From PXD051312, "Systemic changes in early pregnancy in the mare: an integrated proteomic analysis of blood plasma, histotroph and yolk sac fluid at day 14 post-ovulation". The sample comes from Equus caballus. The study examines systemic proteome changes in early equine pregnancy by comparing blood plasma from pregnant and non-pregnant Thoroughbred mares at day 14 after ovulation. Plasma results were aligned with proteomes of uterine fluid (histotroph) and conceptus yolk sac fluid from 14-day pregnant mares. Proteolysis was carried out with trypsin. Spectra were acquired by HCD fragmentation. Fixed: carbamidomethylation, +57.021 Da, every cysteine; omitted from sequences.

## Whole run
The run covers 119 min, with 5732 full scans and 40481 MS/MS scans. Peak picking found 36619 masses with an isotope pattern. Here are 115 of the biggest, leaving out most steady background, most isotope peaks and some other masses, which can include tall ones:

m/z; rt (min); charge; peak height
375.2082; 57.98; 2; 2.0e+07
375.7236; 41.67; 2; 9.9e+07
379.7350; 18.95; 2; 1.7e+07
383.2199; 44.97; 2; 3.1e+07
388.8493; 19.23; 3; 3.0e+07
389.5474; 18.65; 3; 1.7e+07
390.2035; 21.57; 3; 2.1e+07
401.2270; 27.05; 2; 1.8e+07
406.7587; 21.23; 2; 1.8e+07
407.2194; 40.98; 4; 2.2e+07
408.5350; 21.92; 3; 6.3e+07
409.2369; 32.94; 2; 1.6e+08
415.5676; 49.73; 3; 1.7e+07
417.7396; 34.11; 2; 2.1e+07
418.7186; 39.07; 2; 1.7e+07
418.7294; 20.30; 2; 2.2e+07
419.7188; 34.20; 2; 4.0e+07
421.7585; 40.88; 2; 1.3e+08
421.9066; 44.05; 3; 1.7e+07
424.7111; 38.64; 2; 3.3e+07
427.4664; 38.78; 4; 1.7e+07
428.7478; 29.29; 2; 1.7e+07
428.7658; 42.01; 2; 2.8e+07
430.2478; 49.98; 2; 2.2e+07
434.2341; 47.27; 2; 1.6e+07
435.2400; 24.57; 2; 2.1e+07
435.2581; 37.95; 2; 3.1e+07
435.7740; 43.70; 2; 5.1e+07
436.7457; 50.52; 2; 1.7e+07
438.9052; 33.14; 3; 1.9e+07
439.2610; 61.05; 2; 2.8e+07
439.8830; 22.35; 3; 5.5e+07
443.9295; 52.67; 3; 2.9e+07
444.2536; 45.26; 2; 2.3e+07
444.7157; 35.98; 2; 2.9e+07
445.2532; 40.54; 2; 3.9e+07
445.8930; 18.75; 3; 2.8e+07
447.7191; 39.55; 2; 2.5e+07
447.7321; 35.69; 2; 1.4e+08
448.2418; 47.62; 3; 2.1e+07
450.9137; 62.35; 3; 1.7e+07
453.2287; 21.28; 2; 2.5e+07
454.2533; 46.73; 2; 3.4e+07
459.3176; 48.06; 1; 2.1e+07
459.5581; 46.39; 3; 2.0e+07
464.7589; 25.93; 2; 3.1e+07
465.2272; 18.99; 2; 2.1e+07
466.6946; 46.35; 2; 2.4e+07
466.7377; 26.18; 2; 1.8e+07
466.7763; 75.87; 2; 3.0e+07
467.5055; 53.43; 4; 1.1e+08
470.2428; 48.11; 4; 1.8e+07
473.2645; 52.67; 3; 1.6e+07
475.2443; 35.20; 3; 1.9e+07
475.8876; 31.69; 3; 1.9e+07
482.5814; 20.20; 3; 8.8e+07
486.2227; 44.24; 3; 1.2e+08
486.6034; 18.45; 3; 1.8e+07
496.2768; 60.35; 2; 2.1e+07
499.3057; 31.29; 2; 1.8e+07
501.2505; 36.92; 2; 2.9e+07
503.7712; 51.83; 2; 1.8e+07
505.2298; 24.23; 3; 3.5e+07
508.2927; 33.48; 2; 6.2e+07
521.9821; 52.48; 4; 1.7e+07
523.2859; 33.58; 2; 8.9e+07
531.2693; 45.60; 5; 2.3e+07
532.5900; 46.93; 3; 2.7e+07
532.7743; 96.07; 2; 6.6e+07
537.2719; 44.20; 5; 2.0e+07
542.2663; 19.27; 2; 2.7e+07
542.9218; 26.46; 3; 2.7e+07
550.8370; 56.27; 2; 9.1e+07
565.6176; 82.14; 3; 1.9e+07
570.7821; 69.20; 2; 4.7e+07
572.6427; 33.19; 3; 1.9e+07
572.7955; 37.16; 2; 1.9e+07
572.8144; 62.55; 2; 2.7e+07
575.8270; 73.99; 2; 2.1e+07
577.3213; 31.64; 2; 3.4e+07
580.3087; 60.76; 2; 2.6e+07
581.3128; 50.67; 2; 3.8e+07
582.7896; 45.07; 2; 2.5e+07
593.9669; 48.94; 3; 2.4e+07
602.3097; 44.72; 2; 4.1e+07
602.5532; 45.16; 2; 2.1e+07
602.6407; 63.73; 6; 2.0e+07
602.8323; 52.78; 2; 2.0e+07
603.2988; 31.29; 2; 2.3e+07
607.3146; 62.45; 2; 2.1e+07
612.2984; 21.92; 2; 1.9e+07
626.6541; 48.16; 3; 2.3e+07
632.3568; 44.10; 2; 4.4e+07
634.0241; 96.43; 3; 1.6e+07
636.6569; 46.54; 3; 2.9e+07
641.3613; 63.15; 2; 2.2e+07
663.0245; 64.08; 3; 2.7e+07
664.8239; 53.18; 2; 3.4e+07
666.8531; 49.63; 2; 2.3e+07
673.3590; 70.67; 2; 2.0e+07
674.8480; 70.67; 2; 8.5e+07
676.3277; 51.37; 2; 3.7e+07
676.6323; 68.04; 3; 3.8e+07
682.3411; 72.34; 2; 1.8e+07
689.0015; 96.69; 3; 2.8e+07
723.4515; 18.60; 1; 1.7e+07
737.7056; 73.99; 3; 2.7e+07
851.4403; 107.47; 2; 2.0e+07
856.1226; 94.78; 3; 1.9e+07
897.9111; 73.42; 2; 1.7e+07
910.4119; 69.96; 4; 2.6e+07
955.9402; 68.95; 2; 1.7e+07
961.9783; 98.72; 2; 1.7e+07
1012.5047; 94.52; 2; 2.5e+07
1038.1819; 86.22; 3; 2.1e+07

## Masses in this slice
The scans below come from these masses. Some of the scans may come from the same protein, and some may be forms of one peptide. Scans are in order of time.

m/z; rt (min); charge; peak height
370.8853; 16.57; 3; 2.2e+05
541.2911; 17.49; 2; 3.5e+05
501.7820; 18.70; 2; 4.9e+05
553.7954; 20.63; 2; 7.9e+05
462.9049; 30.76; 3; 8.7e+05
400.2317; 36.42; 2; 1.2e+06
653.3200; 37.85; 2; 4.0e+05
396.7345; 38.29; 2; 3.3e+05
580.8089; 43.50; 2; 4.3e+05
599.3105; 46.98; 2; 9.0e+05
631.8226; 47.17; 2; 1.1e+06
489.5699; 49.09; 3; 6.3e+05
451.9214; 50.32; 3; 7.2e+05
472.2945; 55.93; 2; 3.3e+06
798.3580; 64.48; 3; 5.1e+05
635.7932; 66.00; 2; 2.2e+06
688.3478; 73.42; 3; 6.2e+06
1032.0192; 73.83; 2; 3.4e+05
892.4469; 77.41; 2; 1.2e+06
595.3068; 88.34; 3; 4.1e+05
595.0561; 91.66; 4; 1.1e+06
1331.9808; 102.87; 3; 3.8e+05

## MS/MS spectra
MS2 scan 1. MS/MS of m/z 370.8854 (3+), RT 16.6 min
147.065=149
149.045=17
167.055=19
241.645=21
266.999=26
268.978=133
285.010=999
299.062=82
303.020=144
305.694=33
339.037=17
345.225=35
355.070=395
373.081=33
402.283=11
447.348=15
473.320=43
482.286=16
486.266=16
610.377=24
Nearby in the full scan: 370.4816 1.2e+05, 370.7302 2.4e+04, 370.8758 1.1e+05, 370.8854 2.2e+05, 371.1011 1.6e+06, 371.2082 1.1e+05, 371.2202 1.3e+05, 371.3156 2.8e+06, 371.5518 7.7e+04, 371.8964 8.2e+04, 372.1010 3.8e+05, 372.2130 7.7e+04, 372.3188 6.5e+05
Peptide: KASDVHAVRK
Probability: 90%
Alternative assignments: none found
Matched peaks: {"y_5++": 305.694, "y_3": 402.283, "y_4": 473.320, "y_5": 610.377}

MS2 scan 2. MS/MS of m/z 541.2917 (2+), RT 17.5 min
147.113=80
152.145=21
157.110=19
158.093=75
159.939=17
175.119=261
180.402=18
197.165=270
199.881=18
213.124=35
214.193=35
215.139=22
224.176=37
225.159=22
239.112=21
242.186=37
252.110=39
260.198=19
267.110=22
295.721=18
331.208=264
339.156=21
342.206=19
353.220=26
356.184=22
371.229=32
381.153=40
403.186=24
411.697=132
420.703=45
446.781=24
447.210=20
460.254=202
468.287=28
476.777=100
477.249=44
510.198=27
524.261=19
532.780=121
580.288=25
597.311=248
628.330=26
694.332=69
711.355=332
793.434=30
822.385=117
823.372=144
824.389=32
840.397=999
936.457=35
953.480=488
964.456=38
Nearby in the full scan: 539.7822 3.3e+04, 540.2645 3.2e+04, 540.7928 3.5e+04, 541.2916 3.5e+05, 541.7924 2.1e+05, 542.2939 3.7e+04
Peptide: KIENHEGVR
Probability: 99%
Alternative assignments: none found
Matched peaks: {"y_1-H2O": 157.110, "y_1-NH3": 158.093, "y_1": 175.119, "a_2": 214.193, "b_2-H2O": 224.176, "b_2-NH3": 225.159, "internal HE-CO": 239.112, "b_2": 242.186, "internal NH": 252.110, "internal HE": 267.110, "y_3": 331.208, "b_3-H2O": 353.220, "y_6++": 356.184, "b_3": 371.229, "internal ENH": 381.153, "y_7-H2O++": 411.697, "y_7++": 420.703, "y_4": 460.254, "y_8++": 477.249, "internal ENHE": 510.198, "precursor-NH3++": 532.780, "y_5-NH3": 580.288, "y_5": 597.311, "y_6-NH3": 694.332, "y_6": 711.355, "y_7-H2O": 822.385, "y_7-NH3": 823.372, "y_7": 840.397, "y_8-NH3": 936.457, "y_8": 953.480}

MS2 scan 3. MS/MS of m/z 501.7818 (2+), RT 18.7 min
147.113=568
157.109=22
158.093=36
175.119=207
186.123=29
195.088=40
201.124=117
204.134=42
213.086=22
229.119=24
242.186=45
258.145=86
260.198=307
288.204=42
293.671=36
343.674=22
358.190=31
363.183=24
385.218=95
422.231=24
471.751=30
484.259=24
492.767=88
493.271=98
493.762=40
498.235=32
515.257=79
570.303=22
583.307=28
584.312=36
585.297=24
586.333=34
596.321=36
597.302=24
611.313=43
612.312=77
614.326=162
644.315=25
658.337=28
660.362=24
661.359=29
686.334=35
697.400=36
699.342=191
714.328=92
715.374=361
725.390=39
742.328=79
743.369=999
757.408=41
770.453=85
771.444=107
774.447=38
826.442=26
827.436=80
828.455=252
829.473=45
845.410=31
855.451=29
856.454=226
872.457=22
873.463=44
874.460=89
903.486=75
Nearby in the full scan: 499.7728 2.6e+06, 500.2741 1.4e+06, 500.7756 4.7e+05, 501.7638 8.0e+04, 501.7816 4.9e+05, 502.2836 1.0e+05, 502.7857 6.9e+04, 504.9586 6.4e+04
Peptide: VERQTELK
Probability: 99%
Alternative assignments: none found
Matched peaks: {"y_1": 147.113, "a_2": 201.124, "b_2": 229.119, "y_2-H2O": 242.186, "y_2": 260.198, "b_6-H2O++": 363.183, "b_3": 385.218, "precursor-NH3++": 493.271, "internal ERQT": 515.257, "a_5": 586.333, "b_5-H2O": 596.321, "b_5-NH3": 597.302, "b_5": 614.326, "a_6": 715.374, "b_6": 743.369, "y_6": 774.447, "a_7": 828.455, "b_7": 856.454, "y_7": 903.486}

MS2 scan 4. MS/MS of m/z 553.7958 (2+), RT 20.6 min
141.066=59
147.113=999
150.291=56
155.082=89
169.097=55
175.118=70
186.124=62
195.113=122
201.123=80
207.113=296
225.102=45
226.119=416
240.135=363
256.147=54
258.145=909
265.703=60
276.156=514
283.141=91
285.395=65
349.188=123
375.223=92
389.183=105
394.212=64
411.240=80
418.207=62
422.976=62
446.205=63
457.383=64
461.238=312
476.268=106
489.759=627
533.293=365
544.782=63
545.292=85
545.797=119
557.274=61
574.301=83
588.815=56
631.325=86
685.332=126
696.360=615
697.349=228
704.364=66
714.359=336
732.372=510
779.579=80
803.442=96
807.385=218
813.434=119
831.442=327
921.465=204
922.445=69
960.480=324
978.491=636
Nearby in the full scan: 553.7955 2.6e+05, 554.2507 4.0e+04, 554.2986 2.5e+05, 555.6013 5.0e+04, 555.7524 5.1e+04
Peptide: KGPQYGTVEK
Probability: 99%
Alternative assignments: none found
Matched peaks: {"y_1": 147.113, "internal GP": 155.082, "b_2-NH3": 169.097, "b_2": 186.124, "internal TV": 201.123, "internal PQ": 226.119, "y_2-H2O": 258.145, "y_2": 276.156, "internal GPQ": 283.141, "y_3": 375.223, "internal PQY": 389.183, "b_4-NH3": 394.212, "b_4": 411.240, "internal GPQY": 446.205, "y_8++": 461.238, "y_4": 476.268, "y_5": 533.293, "precursor-H2O++": 544.782, "precursor-NH3++": 545.292, "b_5-NH3": 557.274, "b_5": 574.301, "b_6": 631.325, "y_6": 696.360, "b_7-H2O": 714.359, "b_7": 732.372, "a_8": 803.442, "y_7-NH3": 807.385, "b_8-H2O": 813.434, "b_8": 831.442, "y_8": 921.465, "b_9": 960.480, "y_9": 978.491}

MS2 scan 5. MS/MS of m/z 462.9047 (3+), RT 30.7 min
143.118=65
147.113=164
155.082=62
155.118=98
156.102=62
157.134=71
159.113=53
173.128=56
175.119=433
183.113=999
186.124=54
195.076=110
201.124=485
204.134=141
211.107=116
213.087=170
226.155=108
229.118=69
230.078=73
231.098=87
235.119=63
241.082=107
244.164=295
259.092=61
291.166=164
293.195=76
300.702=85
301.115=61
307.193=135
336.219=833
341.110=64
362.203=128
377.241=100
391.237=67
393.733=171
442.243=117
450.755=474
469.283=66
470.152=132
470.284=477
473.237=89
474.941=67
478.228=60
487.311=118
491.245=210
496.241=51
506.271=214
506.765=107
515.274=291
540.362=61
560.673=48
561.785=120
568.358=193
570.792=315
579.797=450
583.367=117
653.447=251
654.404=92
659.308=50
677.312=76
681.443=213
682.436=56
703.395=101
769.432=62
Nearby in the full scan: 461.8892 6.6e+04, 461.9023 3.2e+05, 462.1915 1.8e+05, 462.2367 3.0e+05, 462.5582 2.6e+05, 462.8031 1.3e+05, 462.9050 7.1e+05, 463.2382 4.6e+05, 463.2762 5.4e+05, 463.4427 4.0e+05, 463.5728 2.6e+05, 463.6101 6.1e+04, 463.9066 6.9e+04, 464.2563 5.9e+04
Peptide: EVEENDAIGVRR
Probability: 99%
Alternative assignments: none found
Matched peaks: {"y_1": 175.119, "a_2": 201.124, "b_2-H2O": 211.107, "b_2": 229.118, "internal ND": 230.078, "internal EE-CO": 231.098, "internal EE-H2O": 241.082, "internal EE": 259.092, "y_5++": 300.702, "internal NDA": 301.115, "y_6++": 336.219, "y_7++": 393.733, "y_8-NH3++": 442.243, "y_8++": 450.755, "y_4-NH3": 470.284, "y_4": 487.311, "y_9-H2O++": 506.271, "y_9-NH3++": 506.765, "y_9++": 515.274, "y_10-H2O++": 570.792, "y_10++": 579.797, "y_5-NH3": 583.367, "y_6-NH3": 654.404, "y_7-NH3": 769.432}

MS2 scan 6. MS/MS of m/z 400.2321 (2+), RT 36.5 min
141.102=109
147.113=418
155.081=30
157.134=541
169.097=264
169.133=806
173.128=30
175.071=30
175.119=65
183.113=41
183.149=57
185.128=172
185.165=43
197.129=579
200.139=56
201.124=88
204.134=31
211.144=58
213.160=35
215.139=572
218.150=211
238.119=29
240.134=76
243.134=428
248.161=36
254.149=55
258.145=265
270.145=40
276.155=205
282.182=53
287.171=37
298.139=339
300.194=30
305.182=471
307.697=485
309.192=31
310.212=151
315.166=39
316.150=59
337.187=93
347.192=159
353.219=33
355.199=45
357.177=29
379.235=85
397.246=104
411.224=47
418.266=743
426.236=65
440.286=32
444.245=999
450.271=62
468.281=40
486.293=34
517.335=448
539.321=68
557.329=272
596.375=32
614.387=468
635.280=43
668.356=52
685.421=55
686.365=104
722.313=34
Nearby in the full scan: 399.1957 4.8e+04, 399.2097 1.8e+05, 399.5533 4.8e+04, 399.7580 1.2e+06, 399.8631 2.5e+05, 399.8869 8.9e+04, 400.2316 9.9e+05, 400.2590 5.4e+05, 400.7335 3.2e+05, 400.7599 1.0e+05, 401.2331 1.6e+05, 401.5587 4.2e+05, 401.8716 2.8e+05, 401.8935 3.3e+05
Peptide: IEIPAEK
Probability: 99%
Alternative assignments: none found
Matched peaks: {"y_1": 147.113, "a_2": 215.139, "b_2": 243.134, "y_2-H2O": 258.145, "y_2": 276.155, "internal IPA": 282.182, "internal PAE": 298.139, "y_3": 347.192, "internal EIPA": 411.224, "y_4-H2O": 426.236, "y_4": 444.245, "y_5-H2O": 539.321, "y_5": 557.329, "y_6-H2O": 668.356, "y_6": 686.365}

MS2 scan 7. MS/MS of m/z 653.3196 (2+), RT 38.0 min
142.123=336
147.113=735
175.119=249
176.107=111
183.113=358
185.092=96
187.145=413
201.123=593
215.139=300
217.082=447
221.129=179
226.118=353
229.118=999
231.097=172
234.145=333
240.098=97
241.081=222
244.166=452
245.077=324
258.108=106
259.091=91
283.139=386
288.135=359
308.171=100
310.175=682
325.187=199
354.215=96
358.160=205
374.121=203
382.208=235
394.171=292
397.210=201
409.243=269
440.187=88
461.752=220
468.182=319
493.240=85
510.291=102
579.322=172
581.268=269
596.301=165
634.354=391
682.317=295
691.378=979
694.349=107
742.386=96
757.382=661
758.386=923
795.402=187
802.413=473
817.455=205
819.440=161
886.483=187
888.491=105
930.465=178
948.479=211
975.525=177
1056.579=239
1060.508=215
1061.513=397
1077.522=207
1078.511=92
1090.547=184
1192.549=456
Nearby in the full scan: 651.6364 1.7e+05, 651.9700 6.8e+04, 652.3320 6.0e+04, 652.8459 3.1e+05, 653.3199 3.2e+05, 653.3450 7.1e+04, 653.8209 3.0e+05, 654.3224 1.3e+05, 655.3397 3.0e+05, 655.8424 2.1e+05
Peptide: IDEEQGPQVYK
Probability: 99%
Alternative assignments: none found
Matched peaks: {"y_1": 147.113, "a_2": 201.123, "b_2": 229.118, "internal QGP": 283.139, "y_2": 310.175, "internal PQV": 325.187, "b_3": 358.160, "internal DEE": 374.121, "internal GPQV": 382.208, "y_3": 409.243, "y_5": 634.354, "y_6": 691.378, "y_7-NH3": 802.413, "y_7": 819.440, "y_8-H2O": 930.465, "y_8": 948.479, "y_9": 1077.522, "y_10": 1192.549}

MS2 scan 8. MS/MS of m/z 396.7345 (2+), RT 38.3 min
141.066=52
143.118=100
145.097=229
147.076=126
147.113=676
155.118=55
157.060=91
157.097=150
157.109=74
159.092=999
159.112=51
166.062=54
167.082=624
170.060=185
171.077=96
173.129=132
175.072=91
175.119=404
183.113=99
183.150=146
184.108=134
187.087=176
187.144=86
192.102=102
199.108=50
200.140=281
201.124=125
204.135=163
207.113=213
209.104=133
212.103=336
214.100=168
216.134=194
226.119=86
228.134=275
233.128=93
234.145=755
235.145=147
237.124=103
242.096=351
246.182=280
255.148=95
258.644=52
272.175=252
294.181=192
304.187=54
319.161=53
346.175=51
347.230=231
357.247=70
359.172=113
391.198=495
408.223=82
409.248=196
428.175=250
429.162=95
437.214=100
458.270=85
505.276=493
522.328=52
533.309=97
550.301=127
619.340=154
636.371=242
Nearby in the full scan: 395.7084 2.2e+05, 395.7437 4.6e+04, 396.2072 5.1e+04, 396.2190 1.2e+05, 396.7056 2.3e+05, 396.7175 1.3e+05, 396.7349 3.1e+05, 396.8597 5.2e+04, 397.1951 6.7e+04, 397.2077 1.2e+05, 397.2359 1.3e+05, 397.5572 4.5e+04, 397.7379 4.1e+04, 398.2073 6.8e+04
Peptide: GVNLYVK
Probability: 90%
Alternative assignments: none found
Matched peaks: {"y_1": 147.113, "b_2": 157.097, "y_2": 246.182, "y_3": 409.248, "y_4": 522.328, "y_5-NH3": 619.340, "y_5": 636.371}

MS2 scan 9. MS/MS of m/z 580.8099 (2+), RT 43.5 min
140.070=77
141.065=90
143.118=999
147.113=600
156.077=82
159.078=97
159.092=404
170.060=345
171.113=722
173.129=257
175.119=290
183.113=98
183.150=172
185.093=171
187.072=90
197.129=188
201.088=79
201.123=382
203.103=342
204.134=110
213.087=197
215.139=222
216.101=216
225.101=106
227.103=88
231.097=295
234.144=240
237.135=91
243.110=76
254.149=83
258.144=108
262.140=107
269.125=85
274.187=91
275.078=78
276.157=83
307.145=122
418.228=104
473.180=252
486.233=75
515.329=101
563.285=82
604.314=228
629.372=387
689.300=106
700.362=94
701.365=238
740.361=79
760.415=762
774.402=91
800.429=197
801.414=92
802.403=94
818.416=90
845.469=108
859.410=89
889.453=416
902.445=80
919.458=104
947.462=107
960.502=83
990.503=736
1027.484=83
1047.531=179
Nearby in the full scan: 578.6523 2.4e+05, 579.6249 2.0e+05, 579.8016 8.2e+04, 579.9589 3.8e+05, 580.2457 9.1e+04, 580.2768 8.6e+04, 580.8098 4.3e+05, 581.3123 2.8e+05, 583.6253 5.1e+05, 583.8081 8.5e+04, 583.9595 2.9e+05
Peptide: AVTEMNGRIVA
Probability: 99%
Alternative assignments: none found
Matched peaks: {"a_2": 143.118, "b_2": 171.113, "b_3-H2O": 254.149, "y_5": 515.329, "y_6": 629.372, "y_7": 760.415, "b_8": 859.410, "y_8": 889.453, "y_9": 990.503}

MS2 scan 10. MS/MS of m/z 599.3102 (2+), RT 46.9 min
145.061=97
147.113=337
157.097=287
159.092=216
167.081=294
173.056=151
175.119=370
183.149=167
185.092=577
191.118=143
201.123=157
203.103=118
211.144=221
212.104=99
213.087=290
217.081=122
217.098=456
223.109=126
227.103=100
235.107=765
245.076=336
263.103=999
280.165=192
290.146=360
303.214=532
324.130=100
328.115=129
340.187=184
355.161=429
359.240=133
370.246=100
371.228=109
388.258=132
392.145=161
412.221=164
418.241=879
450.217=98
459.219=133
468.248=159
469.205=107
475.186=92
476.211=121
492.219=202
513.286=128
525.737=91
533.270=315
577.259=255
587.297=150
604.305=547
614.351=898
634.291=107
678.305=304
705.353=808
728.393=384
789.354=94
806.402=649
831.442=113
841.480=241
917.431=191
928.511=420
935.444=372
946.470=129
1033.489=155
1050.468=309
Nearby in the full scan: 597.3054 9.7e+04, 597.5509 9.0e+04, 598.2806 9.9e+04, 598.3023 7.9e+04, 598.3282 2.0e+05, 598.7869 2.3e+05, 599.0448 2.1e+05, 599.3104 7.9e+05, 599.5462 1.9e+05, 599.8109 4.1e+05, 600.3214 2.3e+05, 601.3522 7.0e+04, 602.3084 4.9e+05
Peptide: GDPSLNPEQLK
Probability: 99%
Alternative assignments: none found
Matched peaks: {"a_2": 145.061, "y_1": 147.113, "b_2": 173.056, "y_3-H2O": 370.246, "y_3-NH3": 371.228, "y_3": 388.258, "y_9++": 513.286, "y_5": 614.351, "y_6": 728.393, "y_7": 841.480, "y_8": 928.511, "b_10-H2O": 1033.489}

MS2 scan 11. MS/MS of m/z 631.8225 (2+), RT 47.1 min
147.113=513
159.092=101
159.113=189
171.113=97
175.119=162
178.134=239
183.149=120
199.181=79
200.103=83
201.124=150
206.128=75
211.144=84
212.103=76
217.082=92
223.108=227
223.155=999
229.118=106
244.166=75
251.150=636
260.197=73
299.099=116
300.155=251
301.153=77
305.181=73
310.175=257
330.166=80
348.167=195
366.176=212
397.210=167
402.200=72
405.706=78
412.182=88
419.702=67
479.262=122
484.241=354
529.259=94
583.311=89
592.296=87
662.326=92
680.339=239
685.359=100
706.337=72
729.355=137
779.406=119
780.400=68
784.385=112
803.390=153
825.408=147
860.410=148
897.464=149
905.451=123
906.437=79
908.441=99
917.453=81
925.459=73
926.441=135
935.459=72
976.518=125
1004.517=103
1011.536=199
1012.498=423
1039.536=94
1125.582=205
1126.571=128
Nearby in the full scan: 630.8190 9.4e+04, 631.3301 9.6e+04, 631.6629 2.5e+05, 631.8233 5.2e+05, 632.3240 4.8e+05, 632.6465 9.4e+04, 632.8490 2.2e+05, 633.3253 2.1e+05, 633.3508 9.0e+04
Peptide: HLDLSNVSSYK
Probability: 99%
Alternative assignments: none found
Matched peaks: {"y_1": 147.113, "internal LS": 201.124, "a_2": 223.155, "internal LD": 229.118, "b_2": 251.150, "internal SNV": 301.153, "y_2": 310.175, "b_3-H2O": 348.167, "b_3": 366.176, "y_3": 397.210, "b_4": 479.262, "y_4": 484.241, "y_5": 583.311, "b_6-H2O": 662.326, "b_6": 680.339, "b_7": 779.406, "y_7": 784.385, "y_8": 897.464, "b_9-H2O": 935.459, "y_9": 1012.498, "y_10": 1125.582}

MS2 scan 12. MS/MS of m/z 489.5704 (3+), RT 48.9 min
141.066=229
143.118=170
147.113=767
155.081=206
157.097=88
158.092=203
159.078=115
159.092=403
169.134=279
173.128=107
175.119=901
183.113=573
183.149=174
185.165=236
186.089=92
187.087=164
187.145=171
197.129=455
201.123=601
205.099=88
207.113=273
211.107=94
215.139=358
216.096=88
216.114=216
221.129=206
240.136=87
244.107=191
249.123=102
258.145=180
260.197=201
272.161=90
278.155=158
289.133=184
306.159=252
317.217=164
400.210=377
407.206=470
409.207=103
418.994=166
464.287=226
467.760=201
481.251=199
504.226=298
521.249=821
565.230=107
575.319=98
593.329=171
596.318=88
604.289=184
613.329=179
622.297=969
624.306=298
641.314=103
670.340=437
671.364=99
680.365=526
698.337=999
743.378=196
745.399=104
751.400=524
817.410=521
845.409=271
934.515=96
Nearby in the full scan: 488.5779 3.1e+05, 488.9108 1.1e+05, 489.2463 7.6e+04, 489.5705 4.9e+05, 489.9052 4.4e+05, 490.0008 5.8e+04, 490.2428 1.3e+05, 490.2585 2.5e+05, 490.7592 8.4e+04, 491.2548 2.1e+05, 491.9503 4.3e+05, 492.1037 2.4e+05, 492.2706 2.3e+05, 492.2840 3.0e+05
Peptide: GWRPGSGFTNTMR
Probability: 99%
Alternative assignments: none found
Matched peaks: {"y_1-NH3": 158.092, "imm W": 159.092, "y_1": 175.119, "a_2": 216.114, "b_2": 244.107, "y_2-NH3": 289.133, "y_2": 306.159, "b_3": 400.210, "y_3": 407.206, "y_4-NH3": 504.226, "y_4": 521.249, "y_5-H2O": 604.289, "y_5": 622.297, "b_6": 641.314, "a_7": 670.340, "b_7": 698.337, "a_8": 817.410, "b_8": 845.409}

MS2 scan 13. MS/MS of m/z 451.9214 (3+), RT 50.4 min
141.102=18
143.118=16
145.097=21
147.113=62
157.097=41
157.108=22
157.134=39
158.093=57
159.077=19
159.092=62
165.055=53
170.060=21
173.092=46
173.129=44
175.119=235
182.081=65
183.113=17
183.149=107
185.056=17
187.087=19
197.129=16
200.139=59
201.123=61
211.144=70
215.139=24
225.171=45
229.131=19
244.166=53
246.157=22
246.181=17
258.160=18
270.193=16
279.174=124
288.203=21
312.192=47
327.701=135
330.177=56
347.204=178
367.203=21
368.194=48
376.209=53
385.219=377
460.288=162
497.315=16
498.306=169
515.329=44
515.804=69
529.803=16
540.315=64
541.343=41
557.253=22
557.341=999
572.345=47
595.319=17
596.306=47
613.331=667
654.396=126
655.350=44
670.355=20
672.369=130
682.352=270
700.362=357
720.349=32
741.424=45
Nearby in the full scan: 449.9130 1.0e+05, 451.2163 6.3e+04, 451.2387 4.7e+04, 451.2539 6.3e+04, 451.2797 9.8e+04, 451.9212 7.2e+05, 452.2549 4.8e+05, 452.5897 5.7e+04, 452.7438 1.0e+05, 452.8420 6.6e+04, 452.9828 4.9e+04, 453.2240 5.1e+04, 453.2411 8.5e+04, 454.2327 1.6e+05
Peptide: RLDIDSPPITAR
Probability: 99%
Alternative assignments: none found
Matched peaks: {"internal TA-CO": 145.097, "y_1-H2O": 157.108, "y_1-NH3": 158.093, "internal TA": 173.092, "y_1": 175.119, "internal PI-CO": 183.149, "internal IT-H2O": 197.129, "internal PI": 211.144, "internal IT": 215.139, "y_2-NH3": 229.131, "y_2": 246.157, "b_2": 270.193, "y_5++": 279.174, "internal PIT": 312.192, "y_6++": 327.701, "y_3-NH3": 330.177, "y_3": 347.204, "b_3-NH3": 368.194, "b_3": 385.219, "y_4": 460.288, "b_4": 498.306, "y_5-NH3": 540.315, "y_5": 557.341, "b_5-H2O": 595.319, "b_5-NH3": 596.306, "b_5": 613.331, "y_6": 654.396, "a_6": 672.369, "b_6-H2O": 682.352, "b_6": 700.362, "y_7": 741.424}

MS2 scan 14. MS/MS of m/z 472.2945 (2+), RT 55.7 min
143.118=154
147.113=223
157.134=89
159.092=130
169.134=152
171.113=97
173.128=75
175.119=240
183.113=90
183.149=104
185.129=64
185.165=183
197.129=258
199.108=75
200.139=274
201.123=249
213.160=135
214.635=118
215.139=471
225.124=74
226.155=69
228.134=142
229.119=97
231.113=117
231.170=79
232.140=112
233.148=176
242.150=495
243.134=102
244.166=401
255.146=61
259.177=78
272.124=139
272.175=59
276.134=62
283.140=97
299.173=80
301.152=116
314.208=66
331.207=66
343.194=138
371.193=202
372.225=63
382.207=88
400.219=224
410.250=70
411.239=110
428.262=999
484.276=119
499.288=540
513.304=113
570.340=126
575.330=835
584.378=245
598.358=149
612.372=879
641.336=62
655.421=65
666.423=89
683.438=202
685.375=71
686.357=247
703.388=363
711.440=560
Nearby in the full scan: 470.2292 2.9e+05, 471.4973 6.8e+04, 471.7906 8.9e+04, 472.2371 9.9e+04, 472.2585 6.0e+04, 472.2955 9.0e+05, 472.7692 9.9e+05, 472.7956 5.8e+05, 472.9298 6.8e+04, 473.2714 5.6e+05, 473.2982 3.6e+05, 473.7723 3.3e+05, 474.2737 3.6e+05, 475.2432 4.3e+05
Peptide: KGDVVIVLT
Probability: 98%
Alternative assignments: none found
Matched peaks: {"y_2-H2O": 215.139, "y_2": 233.148, "internal GDV": 272.124, "b_3-H2O": 283.140, "b_3": 301.152, "y_3-H2O": 314.208, "internal GDVV": 371.193, "a_4": 372.225, "b_4-H2O": 382.207, "b_4": 400.219, "b_5": 499.288, "a_6": 584.378, "b_6": 612.372, "b_7": 711.440}

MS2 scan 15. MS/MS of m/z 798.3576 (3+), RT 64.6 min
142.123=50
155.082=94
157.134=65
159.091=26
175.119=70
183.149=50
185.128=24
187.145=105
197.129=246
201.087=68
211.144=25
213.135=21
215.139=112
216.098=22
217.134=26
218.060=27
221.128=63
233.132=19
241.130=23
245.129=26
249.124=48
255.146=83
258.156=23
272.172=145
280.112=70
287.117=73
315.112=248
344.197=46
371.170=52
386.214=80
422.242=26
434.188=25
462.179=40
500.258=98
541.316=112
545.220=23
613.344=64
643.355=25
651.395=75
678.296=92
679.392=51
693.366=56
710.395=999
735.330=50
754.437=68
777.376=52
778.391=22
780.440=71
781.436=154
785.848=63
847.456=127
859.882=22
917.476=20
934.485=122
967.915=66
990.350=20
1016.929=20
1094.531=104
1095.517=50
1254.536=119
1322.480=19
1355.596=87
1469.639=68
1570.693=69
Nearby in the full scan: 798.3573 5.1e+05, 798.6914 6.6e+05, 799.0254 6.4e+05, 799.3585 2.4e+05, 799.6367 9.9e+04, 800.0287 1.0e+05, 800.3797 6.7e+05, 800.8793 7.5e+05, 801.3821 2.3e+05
Peptide: ITFPGCFTNTCCSHPLNNPR
Probability: 99%
Alternative assignments: none found
Matched peaks: {"internal PG": 155.082, "y_1": 175.119, "internal PL-CO": 183.149, "a_2": 187.145, "b_2-H2O": 197.129, "internal PL": 211.144, "b_2": 215.139, "internal TN": 216.098, "internal FP-CO": 217.134, "internal GC": 218.060, "internal TF-CO": 221.128, "internal FP": 245.129, "internal TF": 249.124, "y_2-NH3": 255.146, "y_2": 272.172, "internal PGC": 315.112, "b_3-H2O": 344.197, "y_3": 386.214, "internal FPGC": 462.179, "y_4": 500.258, "y_5": 613.344, "y_11++": 678.296, "y_6-NH3": 693.366, "y_6": 710.395, "y_12++": 735.330, "y_13++": 785.848, "y_7": 847.456, "y_8": 934.485, "y_16++": 967.915, "y_10": 1254.536, "y_11": 1355.596, "y_12": 1469.639, "y_13": 1570.693}

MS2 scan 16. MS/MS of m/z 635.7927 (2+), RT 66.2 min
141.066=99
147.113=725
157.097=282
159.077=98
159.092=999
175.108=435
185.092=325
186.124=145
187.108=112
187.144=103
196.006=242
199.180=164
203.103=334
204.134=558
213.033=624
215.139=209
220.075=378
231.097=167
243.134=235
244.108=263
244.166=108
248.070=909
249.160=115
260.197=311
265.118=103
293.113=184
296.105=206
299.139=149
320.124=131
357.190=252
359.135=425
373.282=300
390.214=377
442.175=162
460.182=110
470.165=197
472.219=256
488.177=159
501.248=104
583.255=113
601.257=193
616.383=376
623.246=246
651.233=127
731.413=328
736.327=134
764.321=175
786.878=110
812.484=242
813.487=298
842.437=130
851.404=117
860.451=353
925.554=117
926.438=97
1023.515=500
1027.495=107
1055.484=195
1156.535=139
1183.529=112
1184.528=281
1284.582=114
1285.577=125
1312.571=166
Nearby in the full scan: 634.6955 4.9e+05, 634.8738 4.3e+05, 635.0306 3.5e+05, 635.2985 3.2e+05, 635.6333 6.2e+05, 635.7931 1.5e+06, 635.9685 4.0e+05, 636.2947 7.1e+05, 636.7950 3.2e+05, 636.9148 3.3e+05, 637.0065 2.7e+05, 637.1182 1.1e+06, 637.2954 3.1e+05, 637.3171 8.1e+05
Peptide: SCYEDGWLIK
Probability: 99%
Alternative assignments: none found
Matched peaks: {"y_1": 147.113, "imm W": 159.092, "a_2": 220.075, "b_2": 248.070, "y_2": 260.197, "internal GWL": 357.190, "internal DGW": 359.135, "y_3": 373.282, "internal DGWL": 472.219, "internal EDGW": 488.177, "y_5": 616.383, "y_6": 731.413, "y_7-H2O": 842.437, "y_7": 860.451, "y_8": 1023.515}

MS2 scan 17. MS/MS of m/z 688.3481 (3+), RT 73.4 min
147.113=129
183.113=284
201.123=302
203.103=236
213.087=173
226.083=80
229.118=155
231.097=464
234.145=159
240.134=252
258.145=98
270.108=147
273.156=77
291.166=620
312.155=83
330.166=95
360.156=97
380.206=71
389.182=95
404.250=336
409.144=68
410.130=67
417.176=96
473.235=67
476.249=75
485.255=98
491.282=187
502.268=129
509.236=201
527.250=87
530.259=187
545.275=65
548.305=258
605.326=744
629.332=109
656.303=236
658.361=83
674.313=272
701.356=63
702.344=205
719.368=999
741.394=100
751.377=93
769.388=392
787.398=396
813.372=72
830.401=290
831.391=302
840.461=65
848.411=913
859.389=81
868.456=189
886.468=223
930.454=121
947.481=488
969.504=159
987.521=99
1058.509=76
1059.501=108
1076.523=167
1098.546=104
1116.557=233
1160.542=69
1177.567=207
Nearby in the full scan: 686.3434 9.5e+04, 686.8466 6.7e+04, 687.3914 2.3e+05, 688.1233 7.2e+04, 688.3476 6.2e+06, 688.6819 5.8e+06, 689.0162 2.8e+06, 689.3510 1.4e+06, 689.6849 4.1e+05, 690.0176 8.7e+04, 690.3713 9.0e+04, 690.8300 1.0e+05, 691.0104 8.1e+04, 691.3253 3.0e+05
Peptide: EKGPDFLVTEVENGGSLGSK
Probability: 99%
Alternative assignments: none found
Matched peaks: {"y_1": 147.113, "internal VT-H2O": 183.113, "internal VT": 201.123, "internal TE-CO": 203.103, "internal PD": 213.087, "internal EV": 229.118, "internal TE": 231.097, "y_2": 234.145, "b_2-H2O": 240.134, "b_2": 258.145, "internal GPD": 270.108, "y_3-H2O": 273.156, "y_3": 291.166, "internal VTE-H2O": 312.155, "internal VTE": 330.166, "internal PDF": 360.156, "y_4": 404.250, "internal GPDF": 417.176, "b_9-H2O++": 485.255, "y_5": 491.282, "b_5-H2O": 509.236, "b_5": 527.250, "y_6": 548.305, "y_7": 605.326, "b_6-H2O": 656.303, "b_6": 674.313, "y_8-H2O": 701.356, "y_8-NH3": 702.344, "y_8": 719.368, "b_7-H2O": 769.388, "b_7": 787.398, "b_16++": 830.401, "y_9-NH3": 831.391, "y_9": 848.411, "b_8-H2O": 868.456, "b_8": 886.468, "y_10-NH3": 930.454, "y_10": 947.481, "b_9-H2O": 969.504, "b_9": 987.521, "y_11-H2O": 1058.509, "y_11-NH3": 1059.501, "y_11": 1076.523, "b_10-H2O": 1098.546, "b_10": 1116.557, "y_12-NH3": 1160.542, "y_12": 1177.567}

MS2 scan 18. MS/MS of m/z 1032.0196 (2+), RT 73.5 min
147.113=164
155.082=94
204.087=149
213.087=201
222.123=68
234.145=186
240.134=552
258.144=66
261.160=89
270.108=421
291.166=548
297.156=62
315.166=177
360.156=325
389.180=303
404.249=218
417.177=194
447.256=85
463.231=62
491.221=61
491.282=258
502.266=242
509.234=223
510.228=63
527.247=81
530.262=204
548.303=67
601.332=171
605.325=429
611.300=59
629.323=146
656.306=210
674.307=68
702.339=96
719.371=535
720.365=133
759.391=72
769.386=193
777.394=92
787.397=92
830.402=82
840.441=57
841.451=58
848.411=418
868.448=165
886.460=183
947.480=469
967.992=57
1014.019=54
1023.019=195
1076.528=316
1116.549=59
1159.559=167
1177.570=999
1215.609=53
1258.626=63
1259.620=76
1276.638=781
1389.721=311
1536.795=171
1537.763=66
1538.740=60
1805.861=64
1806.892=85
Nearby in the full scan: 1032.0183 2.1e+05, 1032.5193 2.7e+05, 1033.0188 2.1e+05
Same neutral mass as scan 17, at another charge and at about the same time. Recurring here: that scan's y_5, y_6, y_7, y_8, y_9, y_10, y_11 and y_12.
Peptide: EKGPDFLVTEVENGGSLGSK
Probability: 99%
Alternative assignments: none found
Matched peaks: {"y_1": 147.113, "internal GP": 155.082, "internal PD": 213.087, "y_2": 234.145, "b_2-H2O": 240.134, "b_2": 258.144, "internal FL": 261.160, "internal GPD": 270.108, "y_3": 291.166, "b_3-H2O": 297.156, "b_3": 315.166, "internal PDF": 360.156, "y_4": 404.249, "internal GPDF": 417.177, "y_5": 491.282, "b_5-H2O": 509.234, "b_5": 527.247, "y_6": 548.303, "y_7": 605.325, "b_6-H2O": 656.306, "b_6": 674.307, "y_8-NH3": 702.339, "y_8": 719.371, "b_7-H2O": 769.386, "b_7": 787.397, "b_16++": 830.402, "y_9": 848.411, "b_8-H2O": 868.448, "b_8": 886.460, "y_10": 947.480, "precursor-H2O++": 1023.019, "y_11": 1076.528, "b_10": 1116.549, "y_12-H2O": 1159.559, "y_12": 1177.570, "y_13-H2O": 1258.626, "y_13-NH3": 1259.620, "y_13": 1276.638, "y_14": 1389.721, "y_15": 1536.795}

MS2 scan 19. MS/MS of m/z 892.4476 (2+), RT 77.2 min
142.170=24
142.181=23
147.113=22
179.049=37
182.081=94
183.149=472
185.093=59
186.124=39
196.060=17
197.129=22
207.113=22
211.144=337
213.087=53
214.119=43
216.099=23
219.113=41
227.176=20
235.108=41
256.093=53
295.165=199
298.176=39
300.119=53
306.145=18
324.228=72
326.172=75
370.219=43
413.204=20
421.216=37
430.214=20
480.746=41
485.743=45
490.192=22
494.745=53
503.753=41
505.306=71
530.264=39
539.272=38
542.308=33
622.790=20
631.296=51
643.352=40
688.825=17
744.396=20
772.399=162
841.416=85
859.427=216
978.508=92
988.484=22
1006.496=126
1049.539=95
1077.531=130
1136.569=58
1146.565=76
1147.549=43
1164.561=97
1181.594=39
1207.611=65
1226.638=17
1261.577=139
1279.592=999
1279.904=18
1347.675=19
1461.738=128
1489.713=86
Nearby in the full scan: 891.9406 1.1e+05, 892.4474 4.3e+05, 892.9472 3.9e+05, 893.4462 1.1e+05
Peptide: NVRTATESFASDPILY
Probability: 99%
Alternative assignments: none found
Matched peaks: {"y_1": 182.081, "internal PI-CO": 183.149, "internal DP-CO": 185.093, "a_2": 186.124, "internal SF-CO": 207.113, "internal PI": 211.144, "internal DP": 213.087, "b_2": 214.119, "internal FA": 219.113, "internal IL": 227.176, "internal SF": 235.108, "y_2": 295.165, "internal SDP": 300.119, "internal SFA": 306.145, "internal PIL": 324.228, "internal DPI": 326.172, "b_3": 370.219, "internal SDPI": 413.204, "b_8-H2O++": 421.216, "b_8++": 430.214, "b_9-H2O++": 494.745, "b_9++": 503.753, "y_4": 505.306, "b_10-H2O++": 530.264, "b_10++": 539.272, "b_5": 542.308, "b_12-H2O++": 631.296, "b_6": 643.352, "b_13++": 688.825, "a_7": 744.396, "b_7": 772.399, "b_8-H2O": 841.416, "b_8": 859.427, "b_9-H2O": 988.484, "b_9": 1006.496, "a_10": 1049.539, "b_10": 1077.531, "a_11": 1136.569, "b_11-H2O": 1146.565, "b_11-NH3": 1147.549, "b_11": 1164.561, "b_12-H2O": 1261.577, "b_12": 1279.592, "a_14": 1461.738, "b_14": 1489.713}

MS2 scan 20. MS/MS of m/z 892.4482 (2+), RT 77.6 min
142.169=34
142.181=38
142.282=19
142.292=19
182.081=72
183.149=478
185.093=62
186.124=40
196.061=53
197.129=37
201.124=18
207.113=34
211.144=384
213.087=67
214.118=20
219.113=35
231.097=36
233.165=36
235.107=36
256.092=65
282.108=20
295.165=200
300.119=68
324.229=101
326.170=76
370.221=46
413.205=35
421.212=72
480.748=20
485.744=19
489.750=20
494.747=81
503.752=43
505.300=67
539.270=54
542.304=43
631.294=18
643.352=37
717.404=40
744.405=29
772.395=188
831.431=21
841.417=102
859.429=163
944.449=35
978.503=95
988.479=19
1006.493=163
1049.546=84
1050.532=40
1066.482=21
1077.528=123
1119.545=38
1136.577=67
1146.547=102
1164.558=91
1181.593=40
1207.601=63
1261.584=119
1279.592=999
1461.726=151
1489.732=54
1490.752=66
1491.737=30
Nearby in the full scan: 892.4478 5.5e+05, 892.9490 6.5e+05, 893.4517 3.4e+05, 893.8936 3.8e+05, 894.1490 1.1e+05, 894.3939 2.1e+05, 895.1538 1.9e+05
Same precursor as scan 19 and at about the same time. Recurring here: scan 19's b_10, b_10++, b_11, b_12, b_14, y_1, y_2 and y_4.
Peptide: NVRTATESFASDPILY
Probability: 99%
Alternative assignments: none found
Matched peaks: {"y_1": 182.081, "internal PI-CO": 183.149, "internal DP-CO": 185.093, "a_2": 186.124, "internal SF-CO": 207.113, "internal PI": 211.144, "internal DP": 213.087, "b_2": 214.118, "internal FA": 219.113, "internal TE": 231.097, "internal SF": 235.107, "internal SDP-H2O": 282.108, "y_2": 295.165, "internal SDP": 300.119, "internal PIL": 324.229, "internal DPI": 326.170, "b_3": 370.221, "internal SDPI": 413.205, "b_8-H2O++": 421.212, "b_9-H2O++": 494.747, "b_9++": 503.752, "y_4": 505.300, "b_10++": 539.270, "b_5": 542.304, "b_12-H2O++": 631.294, "b_6": 643.352, "a_7": 744.405, "b_7": 772.395, "a_8": 831.431, "b_8-H2O": 841.417, "b_8": 859.429, "a_9": 978.503, "b_9-H2O": 988.479, "b_9": 1006.493, "b_10": 1077.528, "b_11-H2O": 1146.547, "b_11": 1164.558, "b_12-H2O": 1261.584, "b_12": 1279.592, "a_14": 1461.726, "b_14": 1489.732}

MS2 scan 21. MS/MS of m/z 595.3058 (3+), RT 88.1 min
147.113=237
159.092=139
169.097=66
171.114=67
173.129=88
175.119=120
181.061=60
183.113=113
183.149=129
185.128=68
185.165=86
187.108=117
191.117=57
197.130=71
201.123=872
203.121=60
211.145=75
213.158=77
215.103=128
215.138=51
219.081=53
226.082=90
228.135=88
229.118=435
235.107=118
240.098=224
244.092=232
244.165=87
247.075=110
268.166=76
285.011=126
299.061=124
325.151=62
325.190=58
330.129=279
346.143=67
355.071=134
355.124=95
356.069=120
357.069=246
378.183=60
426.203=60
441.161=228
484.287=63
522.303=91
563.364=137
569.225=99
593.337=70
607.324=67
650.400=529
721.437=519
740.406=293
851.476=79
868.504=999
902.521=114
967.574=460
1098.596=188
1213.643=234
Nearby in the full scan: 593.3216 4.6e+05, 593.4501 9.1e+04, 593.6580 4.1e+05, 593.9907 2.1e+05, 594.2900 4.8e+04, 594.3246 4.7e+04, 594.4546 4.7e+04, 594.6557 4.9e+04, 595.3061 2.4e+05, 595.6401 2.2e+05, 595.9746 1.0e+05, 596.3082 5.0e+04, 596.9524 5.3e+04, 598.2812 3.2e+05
Peptide: VEQDVDMVFASFIRK
Probability: 99%
Alternative assignments: none found
Matched peaks: {"y_1": 147.113, "internal DV-CO": 187.108, "a_2": 201.123, "internal DV": 215.103, "internal DM-CO": 219.081, "b_2": 229.118, "internal SF": 235.107, "internal QD": 244.092, "internal DM": 247.075, "internal DVD": 330.129, "internal VDM": 346.143, "internal MVF": 378.183, "y_8++": 484.287, "y_4": 563.364, "y_10++": 607.324, "y_5": 650.400, "y_6": 721.437, "y_7-NH3": 851.476, "y_7": 868.504, "y_8": 967.574, "y_10": 1213.643}

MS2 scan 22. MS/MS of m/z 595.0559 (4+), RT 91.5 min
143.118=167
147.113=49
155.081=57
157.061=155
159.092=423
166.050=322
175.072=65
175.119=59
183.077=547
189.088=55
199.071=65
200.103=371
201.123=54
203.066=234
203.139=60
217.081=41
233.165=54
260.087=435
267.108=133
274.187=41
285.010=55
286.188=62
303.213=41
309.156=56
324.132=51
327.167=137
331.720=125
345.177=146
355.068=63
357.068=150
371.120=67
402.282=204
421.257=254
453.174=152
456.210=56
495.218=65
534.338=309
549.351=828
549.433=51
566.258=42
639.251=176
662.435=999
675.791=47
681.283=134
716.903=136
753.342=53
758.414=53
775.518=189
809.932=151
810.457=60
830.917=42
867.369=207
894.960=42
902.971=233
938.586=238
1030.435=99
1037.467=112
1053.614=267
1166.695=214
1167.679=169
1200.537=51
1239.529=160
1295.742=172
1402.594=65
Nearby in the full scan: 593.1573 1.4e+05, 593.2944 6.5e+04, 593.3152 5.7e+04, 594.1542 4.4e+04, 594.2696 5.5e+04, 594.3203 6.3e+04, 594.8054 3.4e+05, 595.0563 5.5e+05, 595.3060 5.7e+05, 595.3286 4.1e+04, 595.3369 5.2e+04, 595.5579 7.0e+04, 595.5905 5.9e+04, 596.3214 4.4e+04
Peptide: AQSDGIWGEHEIDYILFVRK isolated at M+1
Probability: 99%
Alternative assignments: none found
Matched peaks: {"y_1": 147.113, "imm W": 159.092, "internal SD-CO": 175.072, "b_2-NH3": 183.077, "b_2": 200.103, "internal SD": 203.066, "internal SDG": 260.087, "internal EH": 267.108, "y_2-NH3": 286.188, "y_2": 303.213, "internal GEH": 324.132, "y_5++": 331.720, "y_3": 402.282, "internal GEHE": 453.174, "internal HEID": 495.218, "y_4": 549.351, "y_5": 662.435, "y_11++": 716.903, "y_6": 775.518, "y_13++": 809.932, "y_14++": 902.971, "y_7": 938.586, "y_8": 1053.614, "y_9": 1166.695, "y_10": 1295.742}

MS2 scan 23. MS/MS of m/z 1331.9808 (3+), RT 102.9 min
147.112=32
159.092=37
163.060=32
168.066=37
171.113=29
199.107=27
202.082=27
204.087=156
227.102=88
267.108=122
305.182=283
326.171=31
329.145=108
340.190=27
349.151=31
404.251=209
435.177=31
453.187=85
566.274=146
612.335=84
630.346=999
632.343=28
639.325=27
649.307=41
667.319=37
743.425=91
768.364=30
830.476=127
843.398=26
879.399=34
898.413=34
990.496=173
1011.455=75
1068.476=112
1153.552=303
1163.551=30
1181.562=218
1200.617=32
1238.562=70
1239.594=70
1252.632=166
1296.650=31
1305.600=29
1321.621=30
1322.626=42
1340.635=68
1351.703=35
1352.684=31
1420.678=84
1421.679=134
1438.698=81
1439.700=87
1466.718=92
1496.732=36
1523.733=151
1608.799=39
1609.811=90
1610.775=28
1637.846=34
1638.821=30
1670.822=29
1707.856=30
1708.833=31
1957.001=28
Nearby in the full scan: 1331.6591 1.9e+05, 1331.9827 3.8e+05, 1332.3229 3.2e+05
Peptide: HEWITTENGIGTVGISN(deam)FAQEALGDVVYCSLPEVGTK isolated at M+1
Probability: 55%
Alternative assignments: HEWITTENGIGTVGISNFAQEALGDVVYCSLPEVGTK isolated at M+2 (20%); HEWITTENGIGTVGISNFAQ(deam)EALGDVVYCSLPEVGTK isolated at M+1 (15%)
Matched peaks, assuming the first: {"y_1": 147.112, "imm W": 159.092, "internal GI": 171.113, "internal PE-CO": 199.107, "internal PE": 227.102, "b_2": 267.108, "y_3": 305.182, "internal PEV": 326.171, "internal AQE": 329.145, "y_4": 404.251, "b_3-H2O": 435.177, "b_3": 453.187, "b_4": 566.274, "y_6-H2O": 612.335, "y_6": 630.346, "a_5": 639.325, "b_5-H2O": 649.307, "b_5": 667.319, "y_7": 743.425, "b_6": 768.364, "y_8": 830.476, "b_7-H2O": 879.399, "y_9": 990.496, "b_8": 1011.455, "b_9": 1068.476, "y_10": 1153.552, "b_10-H2O": 1163.551, "b_10": 1181.562, "b_11": 1238.562, "y_11": 1252.632, "b_25++": 1321.621, "y_12": 1351.703, "b_27++": 1420.678, "b_13-NH3": 1421.679, "b_13": 1438.698, "b_13 M+1": 1439.700, "y_13": 1466.718, "y_14": 1523.733, "b_15": 1608.799, "b_15 M+1": 1609.811, "y_16": 1707.856}

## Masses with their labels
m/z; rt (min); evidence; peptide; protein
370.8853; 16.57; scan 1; KASDVHAVRK; PKM
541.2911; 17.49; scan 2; KIENHEGVR; PKM
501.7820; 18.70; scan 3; VERQTELK; PABPC1
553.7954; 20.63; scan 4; KGPQYGTVEK; PACSIN2
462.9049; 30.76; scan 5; EVEENDAIGVRR; IDI1
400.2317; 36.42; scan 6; IEIPAEK; PKM
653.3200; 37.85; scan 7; IDEEQGPQVYK; PSMA6
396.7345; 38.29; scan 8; GVNLYVK; PABPC1
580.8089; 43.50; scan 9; AVTEMNGRIVA; PABPC1
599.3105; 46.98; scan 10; GDPSLNPEQLK; PACSIN2
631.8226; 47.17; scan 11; HLDLSNVSSYK; PACSIN2
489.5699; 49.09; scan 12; GWRPGSGFTNTMR; PKM
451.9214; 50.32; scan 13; RLDIDSPPITAR; PKM
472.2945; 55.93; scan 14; KGDVVIVLT; PKM
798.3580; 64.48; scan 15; ITFPGCFTNTCCSHPLNNPR; IDI1
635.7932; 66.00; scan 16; SCYEDGWLIK; GCSH
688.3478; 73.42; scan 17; EKGPDFLVTEVENGGSLGSK; PKM
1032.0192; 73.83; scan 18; EKGPDFLVTEVENGGSLGSK; PKM
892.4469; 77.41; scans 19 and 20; NVRTATESFASDPILY; PKM
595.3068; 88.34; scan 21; VEQDVDMVFASFIRK; PKM
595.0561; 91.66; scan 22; AQSDGIWGEHEIDYILFVRK isolated at M+1; IDI1
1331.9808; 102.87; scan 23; HEWITTENGIGTVGISN(deam)FAQEALGDVVYCSLPEVGTK isolated at M+1 (uncertain); GCSH

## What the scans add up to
- Scans 1, 2, 6, 12, 13, 14, 17, 18, 19, 20 and 21: 9 peptides of Pyruvate kinase (PKM, A0A3Q2I196). These scans cover residues 98-109, 156-171, 253-272, 299-322, 336-344, 365-371 and 571-592 of its 597 residues.
- Scans 3, 8 and 9: 3 peptides of Polyadenylate-binding protein (PABPC1, A0A3Q2I1M9). These scans cover residues 270-277, 293-299 and 349-359 of its 636 residues.
- Scans 4, 10 and 11: 3 peptides of Protein kinase C and casein kinase substrate in neurons 2 (PACSIN2, A0A9L0T362). These scans cover residues 120-129, 226-236 and 302-312 of its 534 residues.
- Scans 5, 15 and 22: 3 peptides of isopentenyl-diphosphate Delta-isomerase (IDI1, F6S2D0). These scans cover residues 141-172 and 204-223 of its 293 residues.
- Scans 16 and 23: 2 peptides of Glycine cleavage system H protein (GCSH, A0A9L0SCE6). These scans cover residues 57-93 and 137-146 of its 173 residues.